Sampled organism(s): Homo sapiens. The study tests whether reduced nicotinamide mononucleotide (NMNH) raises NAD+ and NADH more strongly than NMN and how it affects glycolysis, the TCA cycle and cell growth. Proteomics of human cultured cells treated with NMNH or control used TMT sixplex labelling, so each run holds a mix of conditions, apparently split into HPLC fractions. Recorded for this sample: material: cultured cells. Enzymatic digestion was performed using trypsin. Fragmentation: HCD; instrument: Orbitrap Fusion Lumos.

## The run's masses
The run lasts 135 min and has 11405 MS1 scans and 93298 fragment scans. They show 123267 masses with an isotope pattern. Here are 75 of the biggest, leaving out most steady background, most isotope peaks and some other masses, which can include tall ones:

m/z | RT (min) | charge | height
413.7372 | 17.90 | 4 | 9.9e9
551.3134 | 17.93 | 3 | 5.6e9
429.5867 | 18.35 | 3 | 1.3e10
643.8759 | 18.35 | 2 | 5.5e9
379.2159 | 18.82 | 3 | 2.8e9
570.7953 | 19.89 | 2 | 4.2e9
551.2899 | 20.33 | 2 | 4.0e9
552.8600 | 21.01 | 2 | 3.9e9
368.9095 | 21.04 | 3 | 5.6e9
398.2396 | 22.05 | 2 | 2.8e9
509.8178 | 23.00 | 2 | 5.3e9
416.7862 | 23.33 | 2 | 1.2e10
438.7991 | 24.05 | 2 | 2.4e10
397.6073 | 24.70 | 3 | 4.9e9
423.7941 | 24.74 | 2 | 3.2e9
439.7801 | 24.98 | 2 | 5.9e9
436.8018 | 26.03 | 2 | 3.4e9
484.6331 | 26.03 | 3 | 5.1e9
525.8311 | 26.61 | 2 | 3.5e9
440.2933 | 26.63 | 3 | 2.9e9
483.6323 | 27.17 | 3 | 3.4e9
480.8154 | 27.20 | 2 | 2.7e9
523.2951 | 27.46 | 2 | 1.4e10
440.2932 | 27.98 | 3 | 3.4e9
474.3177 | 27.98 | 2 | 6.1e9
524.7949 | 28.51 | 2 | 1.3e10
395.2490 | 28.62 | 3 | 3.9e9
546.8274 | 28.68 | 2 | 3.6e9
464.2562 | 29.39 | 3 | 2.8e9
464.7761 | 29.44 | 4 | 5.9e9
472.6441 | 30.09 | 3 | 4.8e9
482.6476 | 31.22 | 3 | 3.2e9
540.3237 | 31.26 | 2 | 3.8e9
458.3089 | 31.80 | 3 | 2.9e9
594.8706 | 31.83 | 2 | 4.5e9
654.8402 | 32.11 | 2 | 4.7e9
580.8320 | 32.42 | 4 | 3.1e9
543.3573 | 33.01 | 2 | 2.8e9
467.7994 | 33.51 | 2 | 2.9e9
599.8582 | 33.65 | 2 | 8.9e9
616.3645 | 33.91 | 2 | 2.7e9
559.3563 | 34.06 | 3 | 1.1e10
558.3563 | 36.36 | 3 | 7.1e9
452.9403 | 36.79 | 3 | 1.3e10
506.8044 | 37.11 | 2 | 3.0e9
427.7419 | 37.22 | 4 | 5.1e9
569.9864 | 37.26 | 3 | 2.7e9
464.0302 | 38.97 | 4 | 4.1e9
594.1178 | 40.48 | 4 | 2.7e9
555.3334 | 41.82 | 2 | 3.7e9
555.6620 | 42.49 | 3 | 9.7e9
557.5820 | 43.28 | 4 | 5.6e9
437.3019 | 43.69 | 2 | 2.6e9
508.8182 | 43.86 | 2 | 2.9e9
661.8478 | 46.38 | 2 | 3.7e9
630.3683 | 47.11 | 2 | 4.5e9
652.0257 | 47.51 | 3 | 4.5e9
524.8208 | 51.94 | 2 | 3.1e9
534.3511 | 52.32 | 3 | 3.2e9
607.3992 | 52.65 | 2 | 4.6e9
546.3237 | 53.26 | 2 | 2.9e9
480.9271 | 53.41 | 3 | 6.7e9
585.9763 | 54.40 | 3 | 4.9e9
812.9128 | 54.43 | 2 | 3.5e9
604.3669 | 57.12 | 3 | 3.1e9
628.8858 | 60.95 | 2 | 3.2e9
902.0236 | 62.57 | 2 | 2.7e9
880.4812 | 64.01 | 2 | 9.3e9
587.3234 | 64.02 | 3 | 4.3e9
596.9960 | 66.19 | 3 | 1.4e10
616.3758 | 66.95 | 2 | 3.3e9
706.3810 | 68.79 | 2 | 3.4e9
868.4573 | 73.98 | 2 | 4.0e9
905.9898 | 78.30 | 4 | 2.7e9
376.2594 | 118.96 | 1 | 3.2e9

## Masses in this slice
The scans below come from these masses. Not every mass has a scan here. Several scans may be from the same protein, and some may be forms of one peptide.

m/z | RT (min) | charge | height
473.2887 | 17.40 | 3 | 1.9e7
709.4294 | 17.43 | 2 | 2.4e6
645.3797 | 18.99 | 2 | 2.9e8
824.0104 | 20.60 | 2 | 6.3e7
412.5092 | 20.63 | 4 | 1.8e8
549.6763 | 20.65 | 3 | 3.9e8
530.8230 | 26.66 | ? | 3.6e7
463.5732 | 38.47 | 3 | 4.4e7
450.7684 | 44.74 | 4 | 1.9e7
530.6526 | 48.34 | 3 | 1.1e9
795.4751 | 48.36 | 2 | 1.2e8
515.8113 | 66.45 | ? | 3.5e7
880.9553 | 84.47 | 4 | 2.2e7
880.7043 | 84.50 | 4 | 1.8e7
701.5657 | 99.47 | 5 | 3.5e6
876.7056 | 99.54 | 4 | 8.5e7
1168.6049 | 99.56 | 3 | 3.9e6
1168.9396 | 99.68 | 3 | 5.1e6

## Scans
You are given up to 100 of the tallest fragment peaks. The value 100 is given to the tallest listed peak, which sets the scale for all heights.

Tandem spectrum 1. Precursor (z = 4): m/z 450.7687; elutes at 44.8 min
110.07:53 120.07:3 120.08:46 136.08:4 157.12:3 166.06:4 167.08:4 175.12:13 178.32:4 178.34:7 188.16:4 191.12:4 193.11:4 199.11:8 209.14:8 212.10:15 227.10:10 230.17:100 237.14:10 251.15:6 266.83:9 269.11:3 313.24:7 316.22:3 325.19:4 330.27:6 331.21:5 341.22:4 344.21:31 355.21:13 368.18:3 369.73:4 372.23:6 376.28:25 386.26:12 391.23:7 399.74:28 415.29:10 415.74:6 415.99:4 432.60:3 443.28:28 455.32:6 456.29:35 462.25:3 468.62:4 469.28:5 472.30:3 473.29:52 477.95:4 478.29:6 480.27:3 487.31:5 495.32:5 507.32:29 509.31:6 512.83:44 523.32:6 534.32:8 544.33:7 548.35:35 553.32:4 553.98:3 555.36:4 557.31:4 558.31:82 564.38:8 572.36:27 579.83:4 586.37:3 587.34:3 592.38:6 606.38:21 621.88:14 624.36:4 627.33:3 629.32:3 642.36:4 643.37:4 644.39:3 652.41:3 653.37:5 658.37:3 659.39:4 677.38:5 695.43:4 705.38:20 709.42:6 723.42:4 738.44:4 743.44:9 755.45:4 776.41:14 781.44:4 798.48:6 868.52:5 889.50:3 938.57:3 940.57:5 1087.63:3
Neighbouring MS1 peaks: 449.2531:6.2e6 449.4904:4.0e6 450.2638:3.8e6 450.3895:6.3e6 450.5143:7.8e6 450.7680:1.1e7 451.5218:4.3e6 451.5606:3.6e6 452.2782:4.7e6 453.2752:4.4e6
ID: (+229.16)-NVDFALIHK(+229.16)ER
Reliability: almost certain, 99%
Could also be: nothing close
From: Ribose-phosphate pyrophosphokinase 1 (PRPS1, P60891) (or a close relative)
Annotation: [(110.07, "imm. H"), (120.08, "imm. F"), (175.12, "y1"), (230.17, "tag ion"), (251.15, "internal IH"), (266.83, "y4(3+)"), (316.22, "a1"), (331.21, "y3(2+)"), (344.21, "b1"), (391.23, "y4-17(2+)"), (399.74, "y4(2+)"), (415.29, "a2"), (443.28, "b2"), (456.29, "y5(2+)"), (487.31, "internal K(+229.16)E"), (512.83, "y6(2+)"), (548.35, "y7(2+)"), (558.31, "b3"), (621.88, "y8(2+)"), (624.36, "internal HK(+229.16)E"), (644.39, "y3-17"), (677.38, "a4"), (705.38, "b4"), (776.41, "b5"), (798.48, "y4"), (889.50, "b6")]

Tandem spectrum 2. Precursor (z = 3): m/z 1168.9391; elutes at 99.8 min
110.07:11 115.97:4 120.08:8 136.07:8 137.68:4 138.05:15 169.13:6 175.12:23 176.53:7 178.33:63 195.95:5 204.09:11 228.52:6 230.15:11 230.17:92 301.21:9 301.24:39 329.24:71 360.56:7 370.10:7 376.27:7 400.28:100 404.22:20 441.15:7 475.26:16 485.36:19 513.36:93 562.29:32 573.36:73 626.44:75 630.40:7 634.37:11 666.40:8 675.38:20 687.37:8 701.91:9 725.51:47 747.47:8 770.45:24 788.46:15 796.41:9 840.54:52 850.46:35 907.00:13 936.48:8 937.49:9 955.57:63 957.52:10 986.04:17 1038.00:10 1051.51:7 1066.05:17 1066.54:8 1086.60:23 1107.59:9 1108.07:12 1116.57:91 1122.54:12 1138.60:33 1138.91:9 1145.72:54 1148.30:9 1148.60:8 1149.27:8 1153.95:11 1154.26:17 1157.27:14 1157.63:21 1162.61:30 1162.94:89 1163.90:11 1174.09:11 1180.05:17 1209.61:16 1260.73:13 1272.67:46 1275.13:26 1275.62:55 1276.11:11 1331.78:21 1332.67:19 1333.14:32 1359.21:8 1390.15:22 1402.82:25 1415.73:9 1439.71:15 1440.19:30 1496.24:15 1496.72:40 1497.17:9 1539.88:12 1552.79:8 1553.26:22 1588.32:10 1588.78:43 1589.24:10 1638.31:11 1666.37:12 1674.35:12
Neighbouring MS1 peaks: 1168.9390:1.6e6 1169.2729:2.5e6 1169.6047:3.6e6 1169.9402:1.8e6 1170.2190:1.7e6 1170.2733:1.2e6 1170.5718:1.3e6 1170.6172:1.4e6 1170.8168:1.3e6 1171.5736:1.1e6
ID: (+229.16)-VAILVDDMADTC(+57.02)GTIC(+57.02)HAADK(+229.16)LLSAGATR picked at isotope +1
Reliability: almost certain, 99%
Could also be: nothing close
From: Ribose-phosphate pyrophosphokinase 1 (PRPS1, P60891)
Annotation: [(110.07, "imm. H"), (175.12, "y1"), (230.17, "tag ion"), (301.24, "a1"), (329.24, "b1"), (400.28, "b2"), (404.22, "y4"), (475.26, "y5"), (485.36, "a3"), (513.36, "b3"), (562.29, "y6"), (573.36, "y9(2+)"), (626.44, "b4"), (666.40, "y11(2+)"), (675.38, "y7"), (701.91, "y12(2+)"), (725.51, "b5"), (770.45, "y13(2+)"), (788.46, "y8"), (840.54, "b6"), (850.46, "y14(2+)"), (907.00, "y15(2+)"), (955.57, "b7"), (957.52, "y16(2+)"), (986.04, "y17(2+)"), (1051.51, "b17(2+)"), (1066.05, "y18(2+)"), (1086.60, "b8"), (1107.59, "y19-18(2+)"), (1108.07, "y19-17(2+)"), (1116.57, "y19(2+)"), (1122.54, "b19(2+)"), (1145.72, "y9"), (1157.63, "b9"), (1162.61, "parent-18(3+)"), (1162.94, "parent-17(3+)"), (1174.09, "y20(2+)"), (1180.05, "b20(2+)"), (1209.61, "y21(2+)"), (1260.73, "y10"), (1272.67, "b10"), (1275.13, "y22(2+)"), (1331.78, "y11"), (1390.15, "y24(2+)"), (1402.82, "y12"), (1439.71, "y25(2+)"), (1496.24, "y26(2+)"), (1539.88, "y13"), (1552.79, "y27(2+)"), (1588.32, "y28(2+)")]

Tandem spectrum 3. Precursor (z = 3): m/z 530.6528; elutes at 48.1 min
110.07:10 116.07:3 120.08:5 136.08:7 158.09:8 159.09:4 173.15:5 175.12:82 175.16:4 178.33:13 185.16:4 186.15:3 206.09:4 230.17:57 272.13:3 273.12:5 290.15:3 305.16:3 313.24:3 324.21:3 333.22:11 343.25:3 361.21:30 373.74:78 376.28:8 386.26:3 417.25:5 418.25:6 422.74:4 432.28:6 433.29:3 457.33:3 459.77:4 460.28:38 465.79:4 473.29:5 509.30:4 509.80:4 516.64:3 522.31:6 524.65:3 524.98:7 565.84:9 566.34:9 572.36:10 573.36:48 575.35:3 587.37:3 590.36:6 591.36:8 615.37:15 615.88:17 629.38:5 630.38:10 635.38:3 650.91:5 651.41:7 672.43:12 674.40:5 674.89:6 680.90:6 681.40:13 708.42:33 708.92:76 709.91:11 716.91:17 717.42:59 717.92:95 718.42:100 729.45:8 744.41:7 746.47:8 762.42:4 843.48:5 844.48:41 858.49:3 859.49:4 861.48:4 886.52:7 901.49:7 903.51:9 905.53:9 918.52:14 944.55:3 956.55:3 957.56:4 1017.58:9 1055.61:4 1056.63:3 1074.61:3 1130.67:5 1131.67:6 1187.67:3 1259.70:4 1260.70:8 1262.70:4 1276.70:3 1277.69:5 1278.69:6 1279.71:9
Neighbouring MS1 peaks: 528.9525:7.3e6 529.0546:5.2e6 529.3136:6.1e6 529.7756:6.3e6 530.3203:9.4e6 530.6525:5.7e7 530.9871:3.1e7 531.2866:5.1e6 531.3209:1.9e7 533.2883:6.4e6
ID: (+229.16)-MVLVGDVK(+229.16)DR
Reliability: almost certain, 99%
Could also be: nothing close
From: Ribose-phosphate pyrophosphokinase 1 (PRPS1, P60891) (or a close relative)
Annotation: [(158.09, "y1-17"), (175.12, "y1"), (230.17, "tag ion"), (272.13, "internal VGD"), (273.12, "y2-17"), (290.15, "y2"), (324.21, "y3(2+)"), (333.22, "a1"), (361.21, "b1"), (373.74, "y4(2+)"), (422.74, "y5-17(2+)"), (432.28, "a2"), (457.33, "internal VK(+229.16)"), (459.77, "y6(2+)"), (460.28, "b2"), (473.29, "internal K(+229.16)D"), (509.30, "y7(2+)"), (509.80, "y7(2+)+i"), (524.65, "parent-18(3+)"), (524.98, "parent-17(3+)"), (565.84, "y8(2+)"), (566.34, "y8(2+)+i"), (572.36, "internal DVK(+229.16)"), (573.36, "b3"), (615.37, "y9(2+)"), (615.88, "y9(2+)+i"), (629.38, "y3-18"), (630.38, "y3-17"), (650.91, "b8(2+)"), (651.41, "b8(2+)+i"), (672.43, "b4"), (708.42, "b9(2+)"), (729.45, "b5"), (746.47, "y4"), (843.48, "y5-18"), (844.48, "b6"), (861.48, "y5"), (901.49, "y6-17"), (918.52, "y6"), (1017.58, "y7"), (1130.67, "y8"), (1131.67, "y8+i")]

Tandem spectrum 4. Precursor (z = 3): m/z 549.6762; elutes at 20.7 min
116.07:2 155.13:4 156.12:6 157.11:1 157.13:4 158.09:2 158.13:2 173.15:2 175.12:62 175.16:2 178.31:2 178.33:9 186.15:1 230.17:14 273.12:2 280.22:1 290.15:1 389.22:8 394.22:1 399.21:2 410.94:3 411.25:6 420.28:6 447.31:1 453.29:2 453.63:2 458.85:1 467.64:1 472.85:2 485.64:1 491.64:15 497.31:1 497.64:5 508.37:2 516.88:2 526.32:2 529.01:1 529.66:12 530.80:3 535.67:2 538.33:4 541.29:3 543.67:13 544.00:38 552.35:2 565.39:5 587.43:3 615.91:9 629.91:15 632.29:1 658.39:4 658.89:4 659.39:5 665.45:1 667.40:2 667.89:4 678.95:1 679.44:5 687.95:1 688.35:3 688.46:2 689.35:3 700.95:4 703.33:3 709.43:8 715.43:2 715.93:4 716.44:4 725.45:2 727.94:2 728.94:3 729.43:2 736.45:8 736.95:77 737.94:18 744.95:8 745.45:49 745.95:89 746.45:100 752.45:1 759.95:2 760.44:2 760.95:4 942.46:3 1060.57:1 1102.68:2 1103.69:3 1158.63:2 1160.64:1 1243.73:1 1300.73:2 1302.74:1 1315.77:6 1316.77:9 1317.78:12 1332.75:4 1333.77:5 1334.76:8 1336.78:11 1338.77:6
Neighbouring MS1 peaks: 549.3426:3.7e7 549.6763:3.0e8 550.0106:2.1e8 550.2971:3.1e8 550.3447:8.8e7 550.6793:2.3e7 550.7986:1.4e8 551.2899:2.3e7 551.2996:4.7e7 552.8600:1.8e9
ID: (+229.16)-K(+229.16)K(+229.16)ANEVDR
Reliability: almost certain, 99%
Could also be: nothing close
From: Ribose-phosphate pyrophosphokinase 1 (PRPS1, P60891) (or a close relative)
Annotation: [(157.11, "y1-18"), (158.09, "y1-17"), (175.12, "y1"), (230.17, "tag ion"), (273.12, "y2-17"), (290.15, "y2"), (389.22, "y3"), (472.85, "b2(2+)"), (508.37, "b3(2+)"), (530.80, "y7(2+)"), (543.67, "parent-18(3+)"), (544.00, "parent-17(3+)"), (565.39, "b4(2+)"), (587.43, "b1"), (629.91, "b5(2+)"), (679.44, "b6(2+)"), (703.33, "y6"), (736.95, "b7(2+)")]

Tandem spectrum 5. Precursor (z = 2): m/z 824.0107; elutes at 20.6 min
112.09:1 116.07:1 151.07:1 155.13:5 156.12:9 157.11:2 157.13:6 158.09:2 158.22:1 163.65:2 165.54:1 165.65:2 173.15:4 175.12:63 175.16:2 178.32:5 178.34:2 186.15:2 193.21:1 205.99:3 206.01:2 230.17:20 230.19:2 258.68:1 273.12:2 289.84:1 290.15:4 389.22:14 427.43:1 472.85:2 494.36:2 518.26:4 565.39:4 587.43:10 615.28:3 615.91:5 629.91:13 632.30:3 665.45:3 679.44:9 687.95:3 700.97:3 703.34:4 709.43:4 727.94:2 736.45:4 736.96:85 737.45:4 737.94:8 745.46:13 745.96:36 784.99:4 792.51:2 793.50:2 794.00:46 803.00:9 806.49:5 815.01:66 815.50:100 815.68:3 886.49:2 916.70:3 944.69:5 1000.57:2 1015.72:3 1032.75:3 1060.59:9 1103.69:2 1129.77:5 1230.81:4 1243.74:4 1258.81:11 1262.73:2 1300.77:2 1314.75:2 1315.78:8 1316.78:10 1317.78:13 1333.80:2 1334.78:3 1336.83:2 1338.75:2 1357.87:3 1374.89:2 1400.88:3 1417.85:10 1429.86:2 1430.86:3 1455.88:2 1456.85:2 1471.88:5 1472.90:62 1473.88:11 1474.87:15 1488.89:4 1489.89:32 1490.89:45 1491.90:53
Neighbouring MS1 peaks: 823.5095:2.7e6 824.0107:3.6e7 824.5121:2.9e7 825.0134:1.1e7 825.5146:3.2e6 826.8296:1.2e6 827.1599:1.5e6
Same neutral mass as scan 4, at another charge and at about the same time. The peaks in common include scan 4's b4(2+), b5(2+), b6(2+), b7(2+), y1, y2, y3 and y6.
ID: (+229.16)-K(+229.16)K(+229.16)ANEVDR
Reliability: almost certain, 99%
Could also be: nothing close
From: Ribose-phosphate pyrophosphokinase 1 (PRPS1, P60891) (or a close relative)
Annotation: [(112.09, "imm. R-17"), (157.11, "y1-18"), (158.09, "y1-17"), (175.12, "y1"), (230.17, "tag ion"), (273.12, "y2-17"), (290.15, "y2"), (389.22, "y3"), (518.26, "y4"), (565.39, "b4(2+)"), (587.43, "b1"), (615.28, "y5-17"), (629.91, "b5(2+)"), (632.30, "y5"), (679.44, "b6(2+)"), (703.34, "y6"), (727.94, "b7-18(2+)"), (736.96, "b7(2+)"), (815.01, "parent-18(2+)"), (815.50, "parent-17(2+)"), (916.70, "a2"), (944.69, "b2"), (1015.72, "b3"), (1060.59, "y7"), (1129.77, "b4"), (1230.81, "a5"), (1258.81, "b5"), (1357.87, "b6"), (1455.88, "b7-17"), (1472.90, "b7")]

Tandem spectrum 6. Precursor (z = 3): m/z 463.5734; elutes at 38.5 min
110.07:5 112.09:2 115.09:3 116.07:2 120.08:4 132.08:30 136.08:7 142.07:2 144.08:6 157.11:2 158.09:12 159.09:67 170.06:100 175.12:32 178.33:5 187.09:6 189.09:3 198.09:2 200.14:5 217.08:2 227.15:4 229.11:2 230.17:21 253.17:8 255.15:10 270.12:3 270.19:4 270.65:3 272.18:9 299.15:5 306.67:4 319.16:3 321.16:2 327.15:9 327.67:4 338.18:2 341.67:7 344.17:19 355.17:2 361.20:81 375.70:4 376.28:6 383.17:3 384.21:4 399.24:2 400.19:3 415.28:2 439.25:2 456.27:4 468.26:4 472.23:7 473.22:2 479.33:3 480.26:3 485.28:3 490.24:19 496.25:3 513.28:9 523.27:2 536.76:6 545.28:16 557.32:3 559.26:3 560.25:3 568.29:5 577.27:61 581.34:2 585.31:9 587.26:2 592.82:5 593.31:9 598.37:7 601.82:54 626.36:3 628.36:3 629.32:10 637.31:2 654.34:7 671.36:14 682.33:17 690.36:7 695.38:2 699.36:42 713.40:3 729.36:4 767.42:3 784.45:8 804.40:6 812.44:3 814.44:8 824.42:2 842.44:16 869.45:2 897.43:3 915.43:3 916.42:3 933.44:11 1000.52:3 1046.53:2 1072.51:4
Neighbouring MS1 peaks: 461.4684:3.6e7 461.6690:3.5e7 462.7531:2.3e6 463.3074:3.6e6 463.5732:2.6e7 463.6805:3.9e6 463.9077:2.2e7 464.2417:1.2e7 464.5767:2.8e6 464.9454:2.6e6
ID: WIRENISEWR
Reliability: almost certain, 99%
Could also be: nothing close
From: Ribose-phosphate pyrophosphokinase 1 (PRPS1, P60891)
Annotation: [(112.09, "imm. R-17"), (157.11, "y1-18"), (158.09, "y1-17"), (159.09, "imm. W"), (175.12, "y1"), (189.09, "internal SE-28"), (217.08, "internal SE"), (270.19, "internal IR"), (272.18, "a2"), (341.67, "b5-17(2+)"), (344.17, "y2-17"), (361.20, "y2"), (399.24, "internal IRE"), (400.19, "internal REN"), (439.25, "b3-17"), (456.27, "b3"), (472.23, "y3-18"), (473.22, "y3-17"), (490.24, "y3"), (513.28, "internal IREN"), (536.76, "y8-17(2+)"), (545.28, "y8(2+)"), (557.32, "a4"), (559.26, "y4-18"), (560.25, "y4-17"), (568.29, "b4-17"), (577.27, "y4"), (585.31, "b4"), (592.82, "y9-18(2+)"), (593.31, "y9-17(2+)"), (601.82, "y9(2+)"), (671.36, "a5"), (682.33, "b5-17"), (690.36, "y5"), (699.36, "b5"), (784.45, "a6"), (804.40, "y6"), (812.44, "b6"), (915.43, "y7-18"), (916.42, "y7-17"), (933.44, "y7"), (1072.51, "y8-17")]

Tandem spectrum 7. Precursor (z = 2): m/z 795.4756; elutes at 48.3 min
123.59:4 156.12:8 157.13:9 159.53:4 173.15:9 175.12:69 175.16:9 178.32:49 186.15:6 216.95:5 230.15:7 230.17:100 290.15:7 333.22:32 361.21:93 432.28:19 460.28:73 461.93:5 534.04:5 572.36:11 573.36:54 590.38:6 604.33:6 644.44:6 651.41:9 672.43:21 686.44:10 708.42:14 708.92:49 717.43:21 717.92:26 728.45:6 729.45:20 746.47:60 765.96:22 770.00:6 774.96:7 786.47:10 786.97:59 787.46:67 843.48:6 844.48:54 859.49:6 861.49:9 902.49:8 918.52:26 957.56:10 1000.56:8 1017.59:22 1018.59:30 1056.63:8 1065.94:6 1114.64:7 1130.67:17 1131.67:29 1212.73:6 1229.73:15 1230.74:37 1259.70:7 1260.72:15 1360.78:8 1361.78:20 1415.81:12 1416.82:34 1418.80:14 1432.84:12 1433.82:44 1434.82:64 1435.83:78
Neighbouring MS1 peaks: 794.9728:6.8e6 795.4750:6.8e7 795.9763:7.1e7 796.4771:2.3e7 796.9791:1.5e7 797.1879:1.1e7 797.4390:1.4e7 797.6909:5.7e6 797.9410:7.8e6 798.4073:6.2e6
Same neutral mass as scan 3, at another charge and at about the same time. Recurring here: scan 3's b9(2+), y1, y2, y4, y5, y6, y7 and y8.
ID: (+229.16)-MVLVGDVK(+229.16)DR
Reliability: almost certain, 99%
Could also be: nothing close
From: Ribose-phosphate pyrophosphokinase 1 (PRPS1, P60891) (or a close relative)
Annotation: [(175.12, "y1"), (230.17, "tag ion"), (290.15, "y2"), (333.22, "a1"), (361.21, "b1"), (432.28, "a2"), (460.28, "b2"), (573.36, "b3"), (644.44, "a4"), (672.43, "b4"), (708.42, "b9(2+)"), (729.45, "b5"), (746.47, "y4"), (786.47, "parent-18(2+)"), (786.97, "parent-17(2+)"), (843.48, "y5-18"), (844.48, "b6"), (861.49, "y5"), (918.52, "y6"), (1000.56, "y7-17"), (1017.59, "y7"), (1130.67, "y8"), (1229.73, "y9")]

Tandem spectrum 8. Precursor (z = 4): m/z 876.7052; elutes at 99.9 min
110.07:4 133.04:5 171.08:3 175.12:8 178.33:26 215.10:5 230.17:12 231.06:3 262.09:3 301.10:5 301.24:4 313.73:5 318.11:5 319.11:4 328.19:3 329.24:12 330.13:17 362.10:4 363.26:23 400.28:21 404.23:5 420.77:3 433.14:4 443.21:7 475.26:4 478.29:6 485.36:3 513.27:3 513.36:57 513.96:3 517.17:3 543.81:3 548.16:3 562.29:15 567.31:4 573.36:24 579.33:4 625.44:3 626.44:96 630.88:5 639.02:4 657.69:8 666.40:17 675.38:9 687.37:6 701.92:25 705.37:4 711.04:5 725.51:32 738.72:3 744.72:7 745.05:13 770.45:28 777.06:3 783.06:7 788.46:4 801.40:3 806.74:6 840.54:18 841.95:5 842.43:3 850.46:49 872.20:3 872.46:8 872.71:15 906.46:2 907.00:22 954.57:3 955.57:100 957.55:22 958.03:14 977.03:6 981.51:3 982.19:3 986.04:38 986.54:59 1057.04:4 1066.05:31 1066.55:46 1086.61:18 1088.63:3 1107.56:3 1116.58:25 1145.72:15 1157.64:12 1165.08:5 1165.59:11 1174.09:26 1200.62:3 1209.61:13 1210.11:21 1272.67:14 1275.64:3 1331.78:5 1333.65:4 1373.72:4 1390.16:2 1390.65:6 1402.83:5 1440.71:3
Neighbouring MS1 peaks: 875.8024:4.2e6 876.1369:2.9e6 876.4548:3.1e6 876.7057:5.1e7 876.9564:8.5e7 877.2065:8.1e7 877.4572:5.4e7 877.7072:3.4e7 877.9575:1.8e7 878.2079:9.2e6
ID: (+229.16)-VAILVDDMADTC(+57.02)GTIC(+57.02)HAADK(+229.16)LLSAGATR
Reliability: almost certain, 99%
Could also be: nothing close
From: Ribose-phosphate pyrophosphokinase 1 (PRPS1, P60891)
Annotation: [(110.07, "imm. H"), (133.04, "imm. C(cam)"), (175.12, "y1"), (215.10, "internal VD"), (230.17, "tag ion"), (231.06, "internal DD"), (262.09, "internal TC(+57.02)"), (301.10, "internal TC(+57.02)G-18"), (301.24, "a1"), (318.11, "internal DMA"), (319.11, "internal TC(+57.02)G"), (328.19, "internal LVD"), (329.24, "b1"), (330.13, "internal VDD"), (362.10, "internal DDM"), (400.28, "b2"), (404.23, "y4"), (433.14, "internal DDMA"), (443.21, "internal LVDD"), (475.26, "y5"), (485.36, "a3"), (513.36, "b3"), (513.96, "y13(3+)"), (562.29, "y6"), (567.31, "y14(3+)"), (573.36, "y9(2+)"), (626.44, "b4"), (630.88, "y10(2+)"), (657.69, "y17(3+)"), (666.40, "y11(2+)"), (675.38, "y7"), (701.92, "y12(2+)"), (711.04, "y18(3+)"), (725.51, "b5"), (744.72, "y19(3+)"), (745.05, "y19(3+)+i"), (770.45, "y13(2+)"), (783.06, "y20(3+)"), (788.46, "y8"), (806.74, "y21(3+)"), (840.54, "b6"), (841.95, "y14-17(2+)"), (850.46, "y14(2+)"), (872.20, "parent-18(4+)"), (872.46, "parent-17(4+)"), (872.71, "parent-17(4+)+i"), (907.00, "y15(2+)"), (955.57, "b7"), (977.03, "y17-18(2+)"), (981.51, "b23(3+)"), (986.04, "y17(2+)"), (986.54, "y17(2+)+i"), (1057.04, "y18-18(2+)"), (1066.05, "y18(2+)"), (1066.55, "y18(2+)+i"), (1086.61, "b8"), (1116.58, "y19(2+)"), (1145.72, "y9"), (1157.64, "b9"), (1165.08, "y20-18(2+)"), (1165.59, "y20-17(2+)"), (1174.09, "y20(2+)"), (1209.61, "y21(2+)"), (1210.11, "y21(2+)+i"), (1272.67, "b10"), (1331.78, "y11"), (1373.72, "b11"), (1390.16, "y24(2+)"), (1390.65, "y24(2+)+i"), (1402.83, "y12")]

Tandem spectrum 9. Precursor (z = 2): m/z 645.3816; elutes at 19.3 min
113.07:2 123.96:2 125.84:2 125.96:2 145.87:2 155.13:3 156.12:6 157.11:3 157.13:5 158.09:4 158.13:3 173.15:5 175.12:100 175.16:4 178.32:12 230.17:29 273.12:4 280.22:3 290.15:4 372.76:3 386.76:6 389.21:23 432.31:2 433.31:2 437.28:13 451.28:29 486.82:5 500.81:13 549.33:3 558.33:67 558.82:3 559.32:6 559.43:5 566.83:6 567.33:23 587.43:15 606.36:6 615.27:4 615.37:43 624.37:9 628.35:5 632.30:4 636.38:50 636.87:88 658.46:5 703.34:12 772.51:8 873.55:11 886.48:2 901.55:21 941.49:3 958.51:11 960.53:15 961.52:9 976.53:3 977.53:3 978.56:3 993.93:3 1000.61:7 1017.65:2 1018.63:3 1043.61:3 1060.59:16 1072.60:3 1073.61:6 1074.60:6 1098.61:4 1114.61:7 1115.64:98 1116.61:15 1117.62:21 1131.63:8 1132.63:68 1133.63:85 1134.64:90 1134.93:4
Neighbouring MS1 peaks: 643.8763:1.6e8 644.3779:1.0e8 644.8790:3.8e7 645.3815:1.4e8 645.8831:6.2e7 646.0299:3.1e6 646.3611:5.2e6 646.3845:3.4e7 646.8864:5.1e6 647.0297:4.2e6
Relative to scan 4, this peptide measures about 357.26 Da lighter. The peaks in common include scan 4's b1, y1, y2, y3 and y6. Shifted by that mass, divided by the ion's charge: that scan's b5(2+) to 451.28 (b4(2+) here), b6(2+) to 500.81 (b5(2+) here), b7(2+) to 558.33 (b6(2+) here).
ID: (+229.16)-K(+229.16)ANEVDR
Reliability: almost certain, 99%
Could also be: nothing close
From: Ribose-phosphate pyrophosphokinase 1 (PRPS1, P60891) (or a close relative)
Annotation: [(157.11, "y1-18"), (158.09, "y1-17"), (175.12, "y1"), (230.17, "tag ion"), (273.12, "y2-17"), (290.15, "y2"), (389.21, "y3"), (451.28, "b4(2+)"), (500.81, "b5(2+)"), (549.33, "b6-18(2+)"), (558.33, "b6(2+)"), (559.43, "a1"), (587.43, "b1"), (615.27, "y5-17"), (632.30, "y5"), (636.38, "parent-18(2+)"), (636.87, "parent-17(2+)"), (658.46, "b2"), (703.34, "y6"), (772.51, "b3"), (873.55, "a4"), (901.55, "b4"), (1115.64, "b6")]

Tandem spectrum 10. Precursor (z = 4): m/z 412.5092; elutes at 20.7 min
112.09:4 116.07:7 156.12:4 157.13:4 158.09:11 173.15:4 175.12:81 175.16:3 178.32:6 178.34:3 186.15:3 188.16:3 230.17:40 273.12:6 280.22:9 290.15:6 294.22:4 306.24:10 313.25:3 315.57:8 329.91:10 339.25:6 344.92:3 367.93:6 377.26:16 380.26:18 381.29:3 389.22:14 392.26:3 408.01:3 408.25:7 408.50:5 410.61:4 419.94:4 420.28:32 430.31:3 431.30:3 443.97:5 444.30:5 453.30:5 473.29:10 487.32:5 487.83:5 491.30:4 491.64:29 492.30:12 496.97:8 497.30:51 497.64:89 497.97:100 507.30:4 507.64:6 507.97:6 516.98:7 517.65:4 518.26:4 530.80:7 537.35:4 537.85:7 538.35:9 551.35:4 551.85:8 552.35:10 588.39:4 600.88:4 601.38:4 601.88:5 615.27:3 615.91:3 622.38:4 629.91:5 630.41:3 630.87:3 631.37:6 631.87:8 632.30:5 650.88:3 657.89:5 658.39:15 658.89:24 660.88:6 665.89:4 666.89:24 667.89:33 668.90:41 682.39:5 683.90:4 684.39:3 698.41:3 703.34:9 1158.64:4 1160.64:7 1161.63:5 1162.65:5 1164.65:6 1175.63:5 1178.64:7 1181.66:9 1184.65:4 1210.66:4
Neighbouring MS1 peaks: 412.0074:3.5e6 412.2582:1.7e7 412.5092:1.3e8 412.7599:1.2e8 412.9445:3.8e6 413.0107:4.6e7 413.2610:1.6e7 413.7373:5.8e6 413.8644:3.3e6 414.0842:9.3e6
Same neutral mass as scan 5, in a different charge state and at about the same time. The peaks in common include that scan's b5(2+), y1, y2, y3, y4, y5 and y6.
ID: (+229.16)-K(+229.16)K(+229.16)ANEVDR
Reliability: almost certain, 99%
Could also be: nothing close
From: Ribose-phosphate pyrophosphokinase 1 (PRPS1, P60891) (or a close relative)
Annotation: [(112.09, "imm. R-17"), (158.09, "y1-17"), (175.12, "y1"), (230.17, "tag ion"), (273.12, "y2-17"), (290.15, "y2"), (294.22, "b1(2+)"), (315.57, "b2(3+)"), (339.25, "b3(3+)"), (377.26, "b4(3+)"), (389.22, "y3"), (408.01, "parent-18(4+)"), (408.25, "parent-17(4+)"), (408.50, "parent-17(4+)+i"), (420.28, "b5(3+)"), (453.30, "b6(3+)"), (491.64, "b7(3+)"), (518.26, "y4"), (530.80, "y7(2+)"), (615.27, "y5-17"), (629.91, "b5(2+)"), (632.30, "y5"), (703.34, "y6")]

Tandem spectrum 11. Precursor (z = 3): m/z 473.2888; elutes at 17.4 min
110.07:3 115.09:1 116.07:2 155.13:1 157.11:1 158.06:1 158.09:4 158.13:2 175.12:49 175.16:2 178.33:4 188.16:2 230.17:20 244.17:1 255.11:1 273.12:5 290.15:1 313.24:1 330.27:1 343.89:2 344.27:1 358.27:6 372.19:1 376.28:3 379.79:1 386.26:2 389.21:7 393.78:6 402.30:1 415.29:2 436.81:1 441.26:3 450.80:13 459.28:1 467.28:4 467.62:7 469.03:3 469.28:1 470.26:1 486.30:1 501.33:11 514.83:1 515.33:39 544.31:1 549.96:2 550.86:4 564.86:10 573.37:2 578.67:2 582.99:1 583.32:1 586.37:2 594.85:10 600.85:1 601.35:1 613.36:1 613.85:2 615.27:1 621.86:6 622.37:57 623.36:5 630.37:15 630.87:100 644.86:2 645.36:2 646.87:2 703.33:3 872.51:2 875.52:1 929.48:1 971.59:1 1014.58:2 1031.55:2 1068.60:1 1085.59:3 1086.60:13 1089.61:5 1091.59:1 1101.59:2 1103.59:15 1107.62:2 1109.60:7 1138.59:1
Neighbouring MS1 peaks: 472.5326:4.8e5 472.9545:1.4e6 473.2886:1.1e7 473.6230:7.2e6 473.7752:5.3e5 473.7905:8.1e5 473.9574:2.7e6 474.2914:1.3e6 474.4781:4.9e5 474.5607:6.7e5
Compared with scan 4, this peptide measures about 229.16 Da lighter. Shared peaks include scan 4's y1, y2, y3 and y6. Shifted by that mass, divided by the ion's charge: scan 4's b1 to 358.27, b3(2+) to 393.78, b4(2+) to 450.80, b5(2+) to 515.33, b6(2+) to 564.86.
ID: (+229.16)-KK(+229.16)ANEVDR
Reliability: highly likely, 85%
Could also be: nothing close
From: Ribose-phosphate pyrophosphokinase 1 (PRPS1, P60891) (or a close relative)
Annotation: [(157.11, "y1-18"), (158.09, "y1-17"), (175.12, "y1"), (230.17, "tag ion"), (273.12, "y2-17"), (290.15, "y2"), (330.27, "a1"), (358.27, "b1"), (372.19, "y3-17"), (389.21, "y3"), (393.78, "b3(2+)"), (450.80, "b4(2+)"), (467.28, "parent-18(3+)"), (467.62, "parent-17(3+)"), (515.33, "b5(2+)"), (564.86, "b6(2+)"), (613.85, "b7-17(2+)"), (615.27, "y5-17"), (622.37, "b7(2+)"), (703.33, "y6")]

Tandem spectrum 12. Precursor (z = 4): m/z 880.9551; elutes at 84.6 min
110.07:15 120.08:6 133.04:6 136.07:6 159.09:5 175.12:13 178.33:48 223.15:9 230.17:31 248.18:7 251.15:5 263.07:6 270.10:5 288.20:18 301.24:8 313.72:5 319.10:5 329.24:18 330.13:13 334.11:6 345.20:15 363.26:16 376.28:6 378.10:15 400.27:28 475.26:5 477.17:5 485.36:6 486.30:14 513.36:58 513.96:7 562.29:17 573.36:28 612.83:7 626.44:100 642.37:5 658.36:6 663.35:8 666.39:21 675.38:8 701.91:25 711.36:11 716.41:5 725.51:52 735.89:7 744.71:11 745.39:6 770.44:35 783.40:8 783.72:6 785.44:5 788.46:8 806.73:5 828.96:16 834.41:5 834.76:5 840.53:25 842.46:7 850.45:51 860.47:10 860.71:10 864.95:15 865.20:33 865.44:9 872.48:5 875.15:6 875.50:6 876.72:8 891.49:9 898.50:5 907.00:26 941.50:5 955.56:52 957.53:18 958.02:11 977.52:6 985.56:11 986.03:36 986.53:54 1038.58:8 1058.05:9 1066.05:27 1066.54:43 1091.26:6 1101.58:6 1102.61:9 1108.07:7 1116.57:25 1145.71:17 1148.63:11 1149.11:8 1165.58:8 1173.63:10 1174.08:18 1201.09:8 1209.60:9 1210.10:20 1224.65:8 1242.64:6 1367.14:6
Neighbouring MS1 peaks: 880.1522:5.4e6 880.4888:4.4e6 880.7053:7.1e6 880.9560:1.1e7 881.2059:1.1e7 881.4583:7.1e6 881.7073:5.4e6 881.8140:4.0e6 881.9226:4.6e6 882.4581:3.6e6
ID: (+229.16)-VAILVDDM(+15.99)ADTC(+57.02)GTIC(+57.02)HAADK(+229.16)LLSAGATR picked at isotope +1
Reliability: almost certain, 99%
Could also be: nothing close
From: Ribose-phosphate pyrophosphokinase 1 (PRPS1, P60891)
Annotation: [(110.07, "imm. H"), (133.04, "imm. C(cam)"), (175.12, "y1"), (230.17, "tag ion"), (263.07, "internal DM(+15.99)"), (301.24, "a1"), (319.10, "internal TC(+57.02)G"), (329.24, "b1"), (330.13, "internal VDD"), (334.11, "internal DM(+15.99)A"), (378.10, "internal DDM(+15.99)"), (400.27, "b2"), (475.26, "y5"), (477.17, "internal VDDM(+15.99)"), (485.36, "a3"), (513.36, "b3"), (513.96, "y13(3+)"), (562.29, "y6"), (573.36, "y9(2+)"), (626.44, "b4"), (666.39, "y11(2+)"), (675.38, "y7"), (701.91, "y12(2+)"), (725.51, "b5"), (744.71, "y19(3+)"), (770.44, "y13(2+)"), (788.46, "y8"), (840.53, "b6"), (850.45, "y14(2+)"), (907.00, "y15(2+)"), (955.56, "b7"), (957.53, "y16(2+)"), (977.52, "y17-17(2+)"), (986.03, "y17(2+)"), (986.53, "y17(2+)+i"), (1066.05, "y18(2+)"), (1066.54, "y18(2+)+i"), (1102.61, "b8"), (1108.07, "y19-17(2+)"), (1116.57, "y19(2+)"), (1145.71, "y9"), (1165.58, "y20-17(2+)"), (1173.63, "b9"), (1174.08, "y20(2+)"), (1201.09, "y21-17(2+)"), (1209.60, "y21(2+)"), (1210.10, "y21(2+)+i")]

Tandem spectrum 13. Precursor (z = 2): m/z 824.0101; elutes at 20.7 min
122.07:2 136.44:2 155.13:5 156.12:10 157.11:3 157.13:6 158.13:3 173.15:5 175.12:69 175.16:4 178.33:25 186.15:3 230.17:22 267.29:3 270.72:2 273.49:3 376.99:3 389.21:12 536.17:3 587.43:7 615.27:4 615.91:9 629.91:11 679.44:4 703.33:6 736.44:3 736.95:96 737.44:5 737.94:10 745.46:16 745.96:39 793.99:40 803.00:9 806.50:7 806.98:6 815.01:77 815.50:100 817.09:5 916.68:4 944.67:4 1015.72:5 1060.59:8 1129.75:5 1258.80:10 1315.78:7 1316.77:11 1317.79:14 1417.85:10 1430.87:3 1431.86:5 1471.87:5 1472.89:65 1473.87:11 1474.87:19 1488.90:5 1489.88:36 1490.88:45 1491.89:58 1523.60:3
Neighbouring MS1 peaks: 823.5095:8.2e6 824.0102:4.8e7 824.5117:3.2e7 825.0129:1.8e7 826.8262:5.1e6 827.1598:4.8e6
The same neutral mass as scan 4, at another charge and at about the same time. The peaks in common include that scan's b1, b5(2+), b6(2+), b7(2+), y1, y3 and y6.
ID: (+229.16)-K(+229.16)K(+229.16)ANEVDR
Reliability: almost certain, 99%
Could also be: nothing close
From: Ribose-phosphate pyrophosphokinase 1 (PRPS1, P60891) (or a close relative)
Annotation: [(157.11, "y1-18"), (175.12, "y1"), (230.17, "tag ion"), (389.21, "y3"), (587.43, "b1"), (615.27, "y5-17"), (629.91, "b5(2+)"), (679.44, "b6(2+)"), (703.33, "y6"), (736.95, "b7(2+)"), (815.01, "parent-18(2+)"), (815.50, "parent-17(2+)"), (916.68, "a2"), (1015.72, "b3"), (1060.59, "y7"), (1129.75, "b4"), (1258.80, "b5"), (1472.89, "b7")]

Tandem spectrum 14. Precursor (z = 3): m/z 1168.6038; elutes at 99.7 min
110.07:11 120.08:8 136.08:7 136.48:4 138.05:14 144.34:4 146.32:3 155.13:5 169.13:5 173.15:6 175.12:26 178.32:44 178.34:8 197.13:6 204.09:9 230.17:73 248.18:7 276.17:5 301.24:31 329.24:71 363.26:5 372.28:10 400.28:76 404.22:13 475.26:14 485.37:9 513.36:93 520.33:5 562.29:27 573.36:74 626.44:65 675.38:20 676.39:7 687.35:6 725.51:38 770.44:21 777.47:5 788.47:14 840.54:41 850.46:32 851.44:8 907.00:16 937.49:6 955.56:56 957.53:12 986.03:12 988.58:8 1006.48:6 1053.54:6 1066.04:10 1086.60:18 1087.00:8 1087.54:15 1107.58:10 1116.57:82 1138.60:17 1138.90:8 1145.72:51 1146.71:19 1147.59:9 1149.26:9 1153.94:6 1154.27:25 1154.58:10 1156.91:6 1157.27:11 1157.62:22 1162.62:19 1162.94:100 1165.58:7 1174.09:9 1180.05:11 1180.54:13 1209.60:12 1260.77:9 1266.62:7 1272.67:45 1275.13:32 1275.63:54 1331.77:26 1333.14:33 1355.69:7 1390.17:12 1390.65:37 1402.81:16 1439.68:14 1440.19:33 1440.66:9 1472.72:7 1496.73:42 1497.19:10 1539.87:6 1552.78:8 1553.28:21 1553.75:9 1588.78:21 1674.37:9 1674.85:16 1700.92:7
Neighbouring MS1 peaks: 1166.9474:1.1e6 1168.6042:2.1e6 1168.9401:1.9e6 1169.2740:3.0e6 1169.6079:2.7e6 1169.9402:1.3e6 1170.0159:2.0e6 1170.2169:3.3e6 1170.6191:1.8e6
The same neutral mass as scan 8, in a different charge state and at about the same time. Shared peaks include scan 8's y14(2+), y15(2+), y17(2+), y18(2+), y19(2+), y20(2+), y21(2+) and y24(2+).
ID: (+229.16)-VAILVDDMADTC(+57.02)GTIC(+57.02)HAADK(+229.16)LLSAGATR
Reliability: almost certain, 99%
Could also be: nothing close
From: Ribose-phosphate pyrophosphokinase 1 (PRPS1, P60891)
Annotation: [(110.07, "imm. H"), (175.12, "y1"), (230.17, "tag ion"), (276.17, "y2"), (301.24, "a1"), (329.24, "b1"), (372.28, "a2"), (400.28, "b2"), (404.22, "y4"), (475.26, "y5"), (485.37, "a3"), (513.36, "b3"), (562.29, "y6"), (573.36, "y9(2+)"), (626.44, "b4"), (675.38, "y7"), (725.51, "b5"), (770.44, "y13(2+)"), (788.47, "y8"), (840.54, "b6"), (850.46, "y14(2+)"), (907.00, "y15(2+)"), (955.56, "b7"), (957.53, "y16(2+)"), (986.03, "y17(2+)"), (1066.04, "y18(2+)"), (1086.60, "b8"), (1087.00, "b18(2+)"), (1116.57, "y19(2+)"), (1145.72, "y9"), (1162.94, "parent-17(3+)"), (1165.58, "y20-17(2+)"), (1174.09, "y20(2+)"), (1180.05, "b20(2+)"), (1209.60, "y21(2+)"), (1266.62, "y22-17(2+)"), (1272.67, "b10"), (1275.13, "y22(2+)"), (1275.63, "y22(2+)+i"), (1331.77, "y11"), (1355.69, "b11-18"), (1390.17, "y24(2+)"), (1402.81, "y12"), (1439.68, "y25(2+)"), (1440.19, "y25(2+)+i"), (1539.87, "y13"), (1552.78, "y27(2+)"), (1553.28, "y27(2+)+i")]

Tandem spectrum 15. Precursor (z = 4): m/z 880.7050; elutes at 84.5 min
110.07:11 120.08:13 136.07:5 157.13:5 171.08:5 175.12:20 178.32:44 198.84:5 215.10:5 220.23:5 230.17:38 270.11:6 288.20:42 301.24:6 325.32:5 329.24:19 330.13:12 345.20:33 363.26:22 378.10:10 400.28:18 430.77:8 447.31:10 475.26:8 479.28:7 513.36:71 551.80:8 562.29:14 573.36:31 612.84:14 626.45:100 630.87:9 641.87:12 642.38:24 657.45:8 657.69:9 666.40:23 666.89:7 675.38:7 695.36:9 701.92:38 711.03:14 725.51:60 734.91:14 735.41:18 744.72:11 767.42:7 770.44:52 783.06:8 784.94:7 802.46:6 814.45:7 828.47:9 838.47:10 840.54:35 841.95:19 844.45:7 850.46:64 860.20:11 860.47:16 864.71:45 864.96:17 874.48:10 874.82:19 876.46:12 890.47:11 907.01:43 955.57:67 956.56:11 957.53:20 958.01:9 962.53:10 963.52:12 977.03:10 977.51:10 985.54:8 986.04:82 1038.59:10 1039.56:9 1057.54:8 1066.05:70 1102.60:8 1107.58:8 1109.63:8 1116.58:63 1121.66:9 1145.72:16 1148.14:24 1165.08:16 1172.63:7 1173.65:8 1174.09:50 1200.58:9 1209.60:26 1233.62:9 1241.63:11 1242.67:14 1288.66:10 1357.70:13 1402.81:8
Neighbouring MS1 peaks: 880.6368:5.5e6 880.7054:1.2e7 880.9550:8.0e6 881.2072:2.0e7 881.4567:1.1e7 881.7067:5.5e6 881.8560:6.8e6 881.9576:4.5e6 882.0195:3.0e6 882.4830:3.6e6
Relative to scan 8, the neutral mass is about 16.00 Da heavier. Recurring here: that scan's y17(3+), y18(2+), y18(3+), y19(2+), y19(3+), y20(2+), y20(3+) and y21(2+). Shifted by that mass: that scan's b8 to 1102.60, b9 to 1173.65, b10 to 1288.66.
ID: (+229.16)-VAILVDDM(+15.99)ADTC(+57.02)GTIC(+57.02)HAADK(+229.16)LLSAGATR
Reliability: almost certain, 99%
Could also be: nothing close
From: Ribose-phosphate pyrophosphokinase 1 (PRPS1, P60891)
Annotation: [(110.07, "imm. H"), (175.12, "y1"), (215.10, "internal VD"), (230.17, "tag ion"), (301.24, "a1"), (329.24, "b1"), (330.13, "internal VDD"), (378.10, "internal DDM(+15.99)"), (400.28, "b2"), (475.26, "y5"), (513.36, "b3"), (562.29, "y6"), (573.36, "y9(2+)"), (626.45, "b4"), (630.87, "y10(2+)"), (657.69, "y17(3+)"), (666.40, "y11(2+)"), (675.38, "y7"), (701.92, "y12(2+)"), (711.03, "y18(3+)"), (725.51, "b5"), (744.72, "y19(3+)"), (770.44, "y13(2+)"), (783.06, "y20(3+)"), (840.54, "b6"), (841.95, "y14-17(2+)"), (850.46, "y14(2+)"), (864.71, "parent-64(4+)"), (864.96, "parent-64(4+)+i"), (876.46, "parent-17(4+)"), (907.01, "y15(2+)"), (955.57, "b7"), (957.53, "y16(2+)"), (977.03, "y17-18(2+)"), (986.04, "y17(2+)"), (1057.54, "y18-17(2+)"), (1066.05, "y18(2+)"), (1102.60, "b8"), (1107.58, "y19-18(2+)"), (1116.58, "y19(2+)"), (1145.72, "y9"), (1165.08, "y20-18(2+)"), (1173.65, "b9"), (1174.09, "y20(2+)"), (1209.60, "y21(2+)"), (1288.66, "b10"), (1402.81, "y12")]

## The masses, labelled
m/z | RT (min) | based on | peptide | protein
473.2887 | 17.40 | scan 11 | (+229.16)-KK(+229.16)ANEVDR | PRPS1 (or a close relative)
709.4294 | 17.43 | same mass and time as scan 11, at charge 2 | (+229.16)-KK(+229.16)ANEVDR | PRPS1 (or a close relative)
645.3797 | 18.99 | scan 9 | (+229.16)-K(+229.16)ANEVDR | PRPS1 (or a close relative)
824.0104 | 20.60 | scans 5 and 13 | (+229.16)-K(+229.16)K(+229.16)ANEVDR | PRPS1 (or a close relative)
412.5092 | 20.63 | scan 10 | (+229.16)-K(+229.16)K(+229.16)ANEVDR | PRPS1 (or a close relative)
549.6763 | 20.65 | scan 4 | (+229.16)-K(+229.16)K(+229.16)ANEVDR | PRPS1 (or a close relative)
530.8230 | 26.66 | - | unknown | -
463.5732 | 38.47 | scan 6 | WIRENISEWR | PRPS1
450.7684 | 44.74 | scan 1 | (+229.16)-NVDFALIHK(+229.16)ER | PRPS1 (or a close relative)
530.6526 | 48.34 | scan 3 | (+229.16)-MVLVGDVK(+229.16)DR | PRPS1 (or a close relative)
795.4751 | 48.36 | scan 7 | (+229.16)-MVLVGDVK(+229.16)DR | PRPS1 (or a close relative)
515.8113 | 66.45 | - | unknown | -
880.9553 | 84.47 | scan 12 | (+229.16)-VAILVDDM(+15.99)ADTC(+57.02)GTIC(+57.02)HAADK(+229.16)LLSAGATR picked at isotope +1 | PRPS1
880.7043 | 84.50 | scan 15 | (+229.16)-VAILVDDM(+15.99)ADTC(+57.02)GTIC(+57.02)HAADK(+229.16)LLSAGATR | PRPS1
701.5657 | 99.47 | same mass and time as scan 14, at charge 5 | (+229.16)-VAILVDDMADTC(+57.02)GTIC(+57.02)HAADK(+229.16)LLSAGATR | PRPS1
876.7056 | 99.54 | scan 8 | (+229.16)-VAILVDDMADTC(+57.02)GTIC(+57.02)HAADK(+229.16)LLSAGATR | PRPS1
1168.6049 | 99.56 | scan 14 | (+229.16)-VAILVDDMADTC(+57.02)GTIC(+57.02)HAADK(+229.16)LLSAGATR | PRPS1
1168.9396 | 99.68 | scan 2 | (+229.16)-VAILVDDMADTC(+57.02)GTIC(+57.02)HAADK(+229.16)LLSAGATR picked at isotope +1 | PRPS1

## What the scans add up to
- Scans 1, 2, 3, 4, 5, 6, 7, 8, 9, 10, 11, 12, 13, 14 and 15: 6 peptides of Ribose-phosphate pyrophosphokinase 1 (PRPS1, P60891). These scans cover residues 154-163 and 186-243 of its 318 residues. 4 of the peptides could also come from a close relative.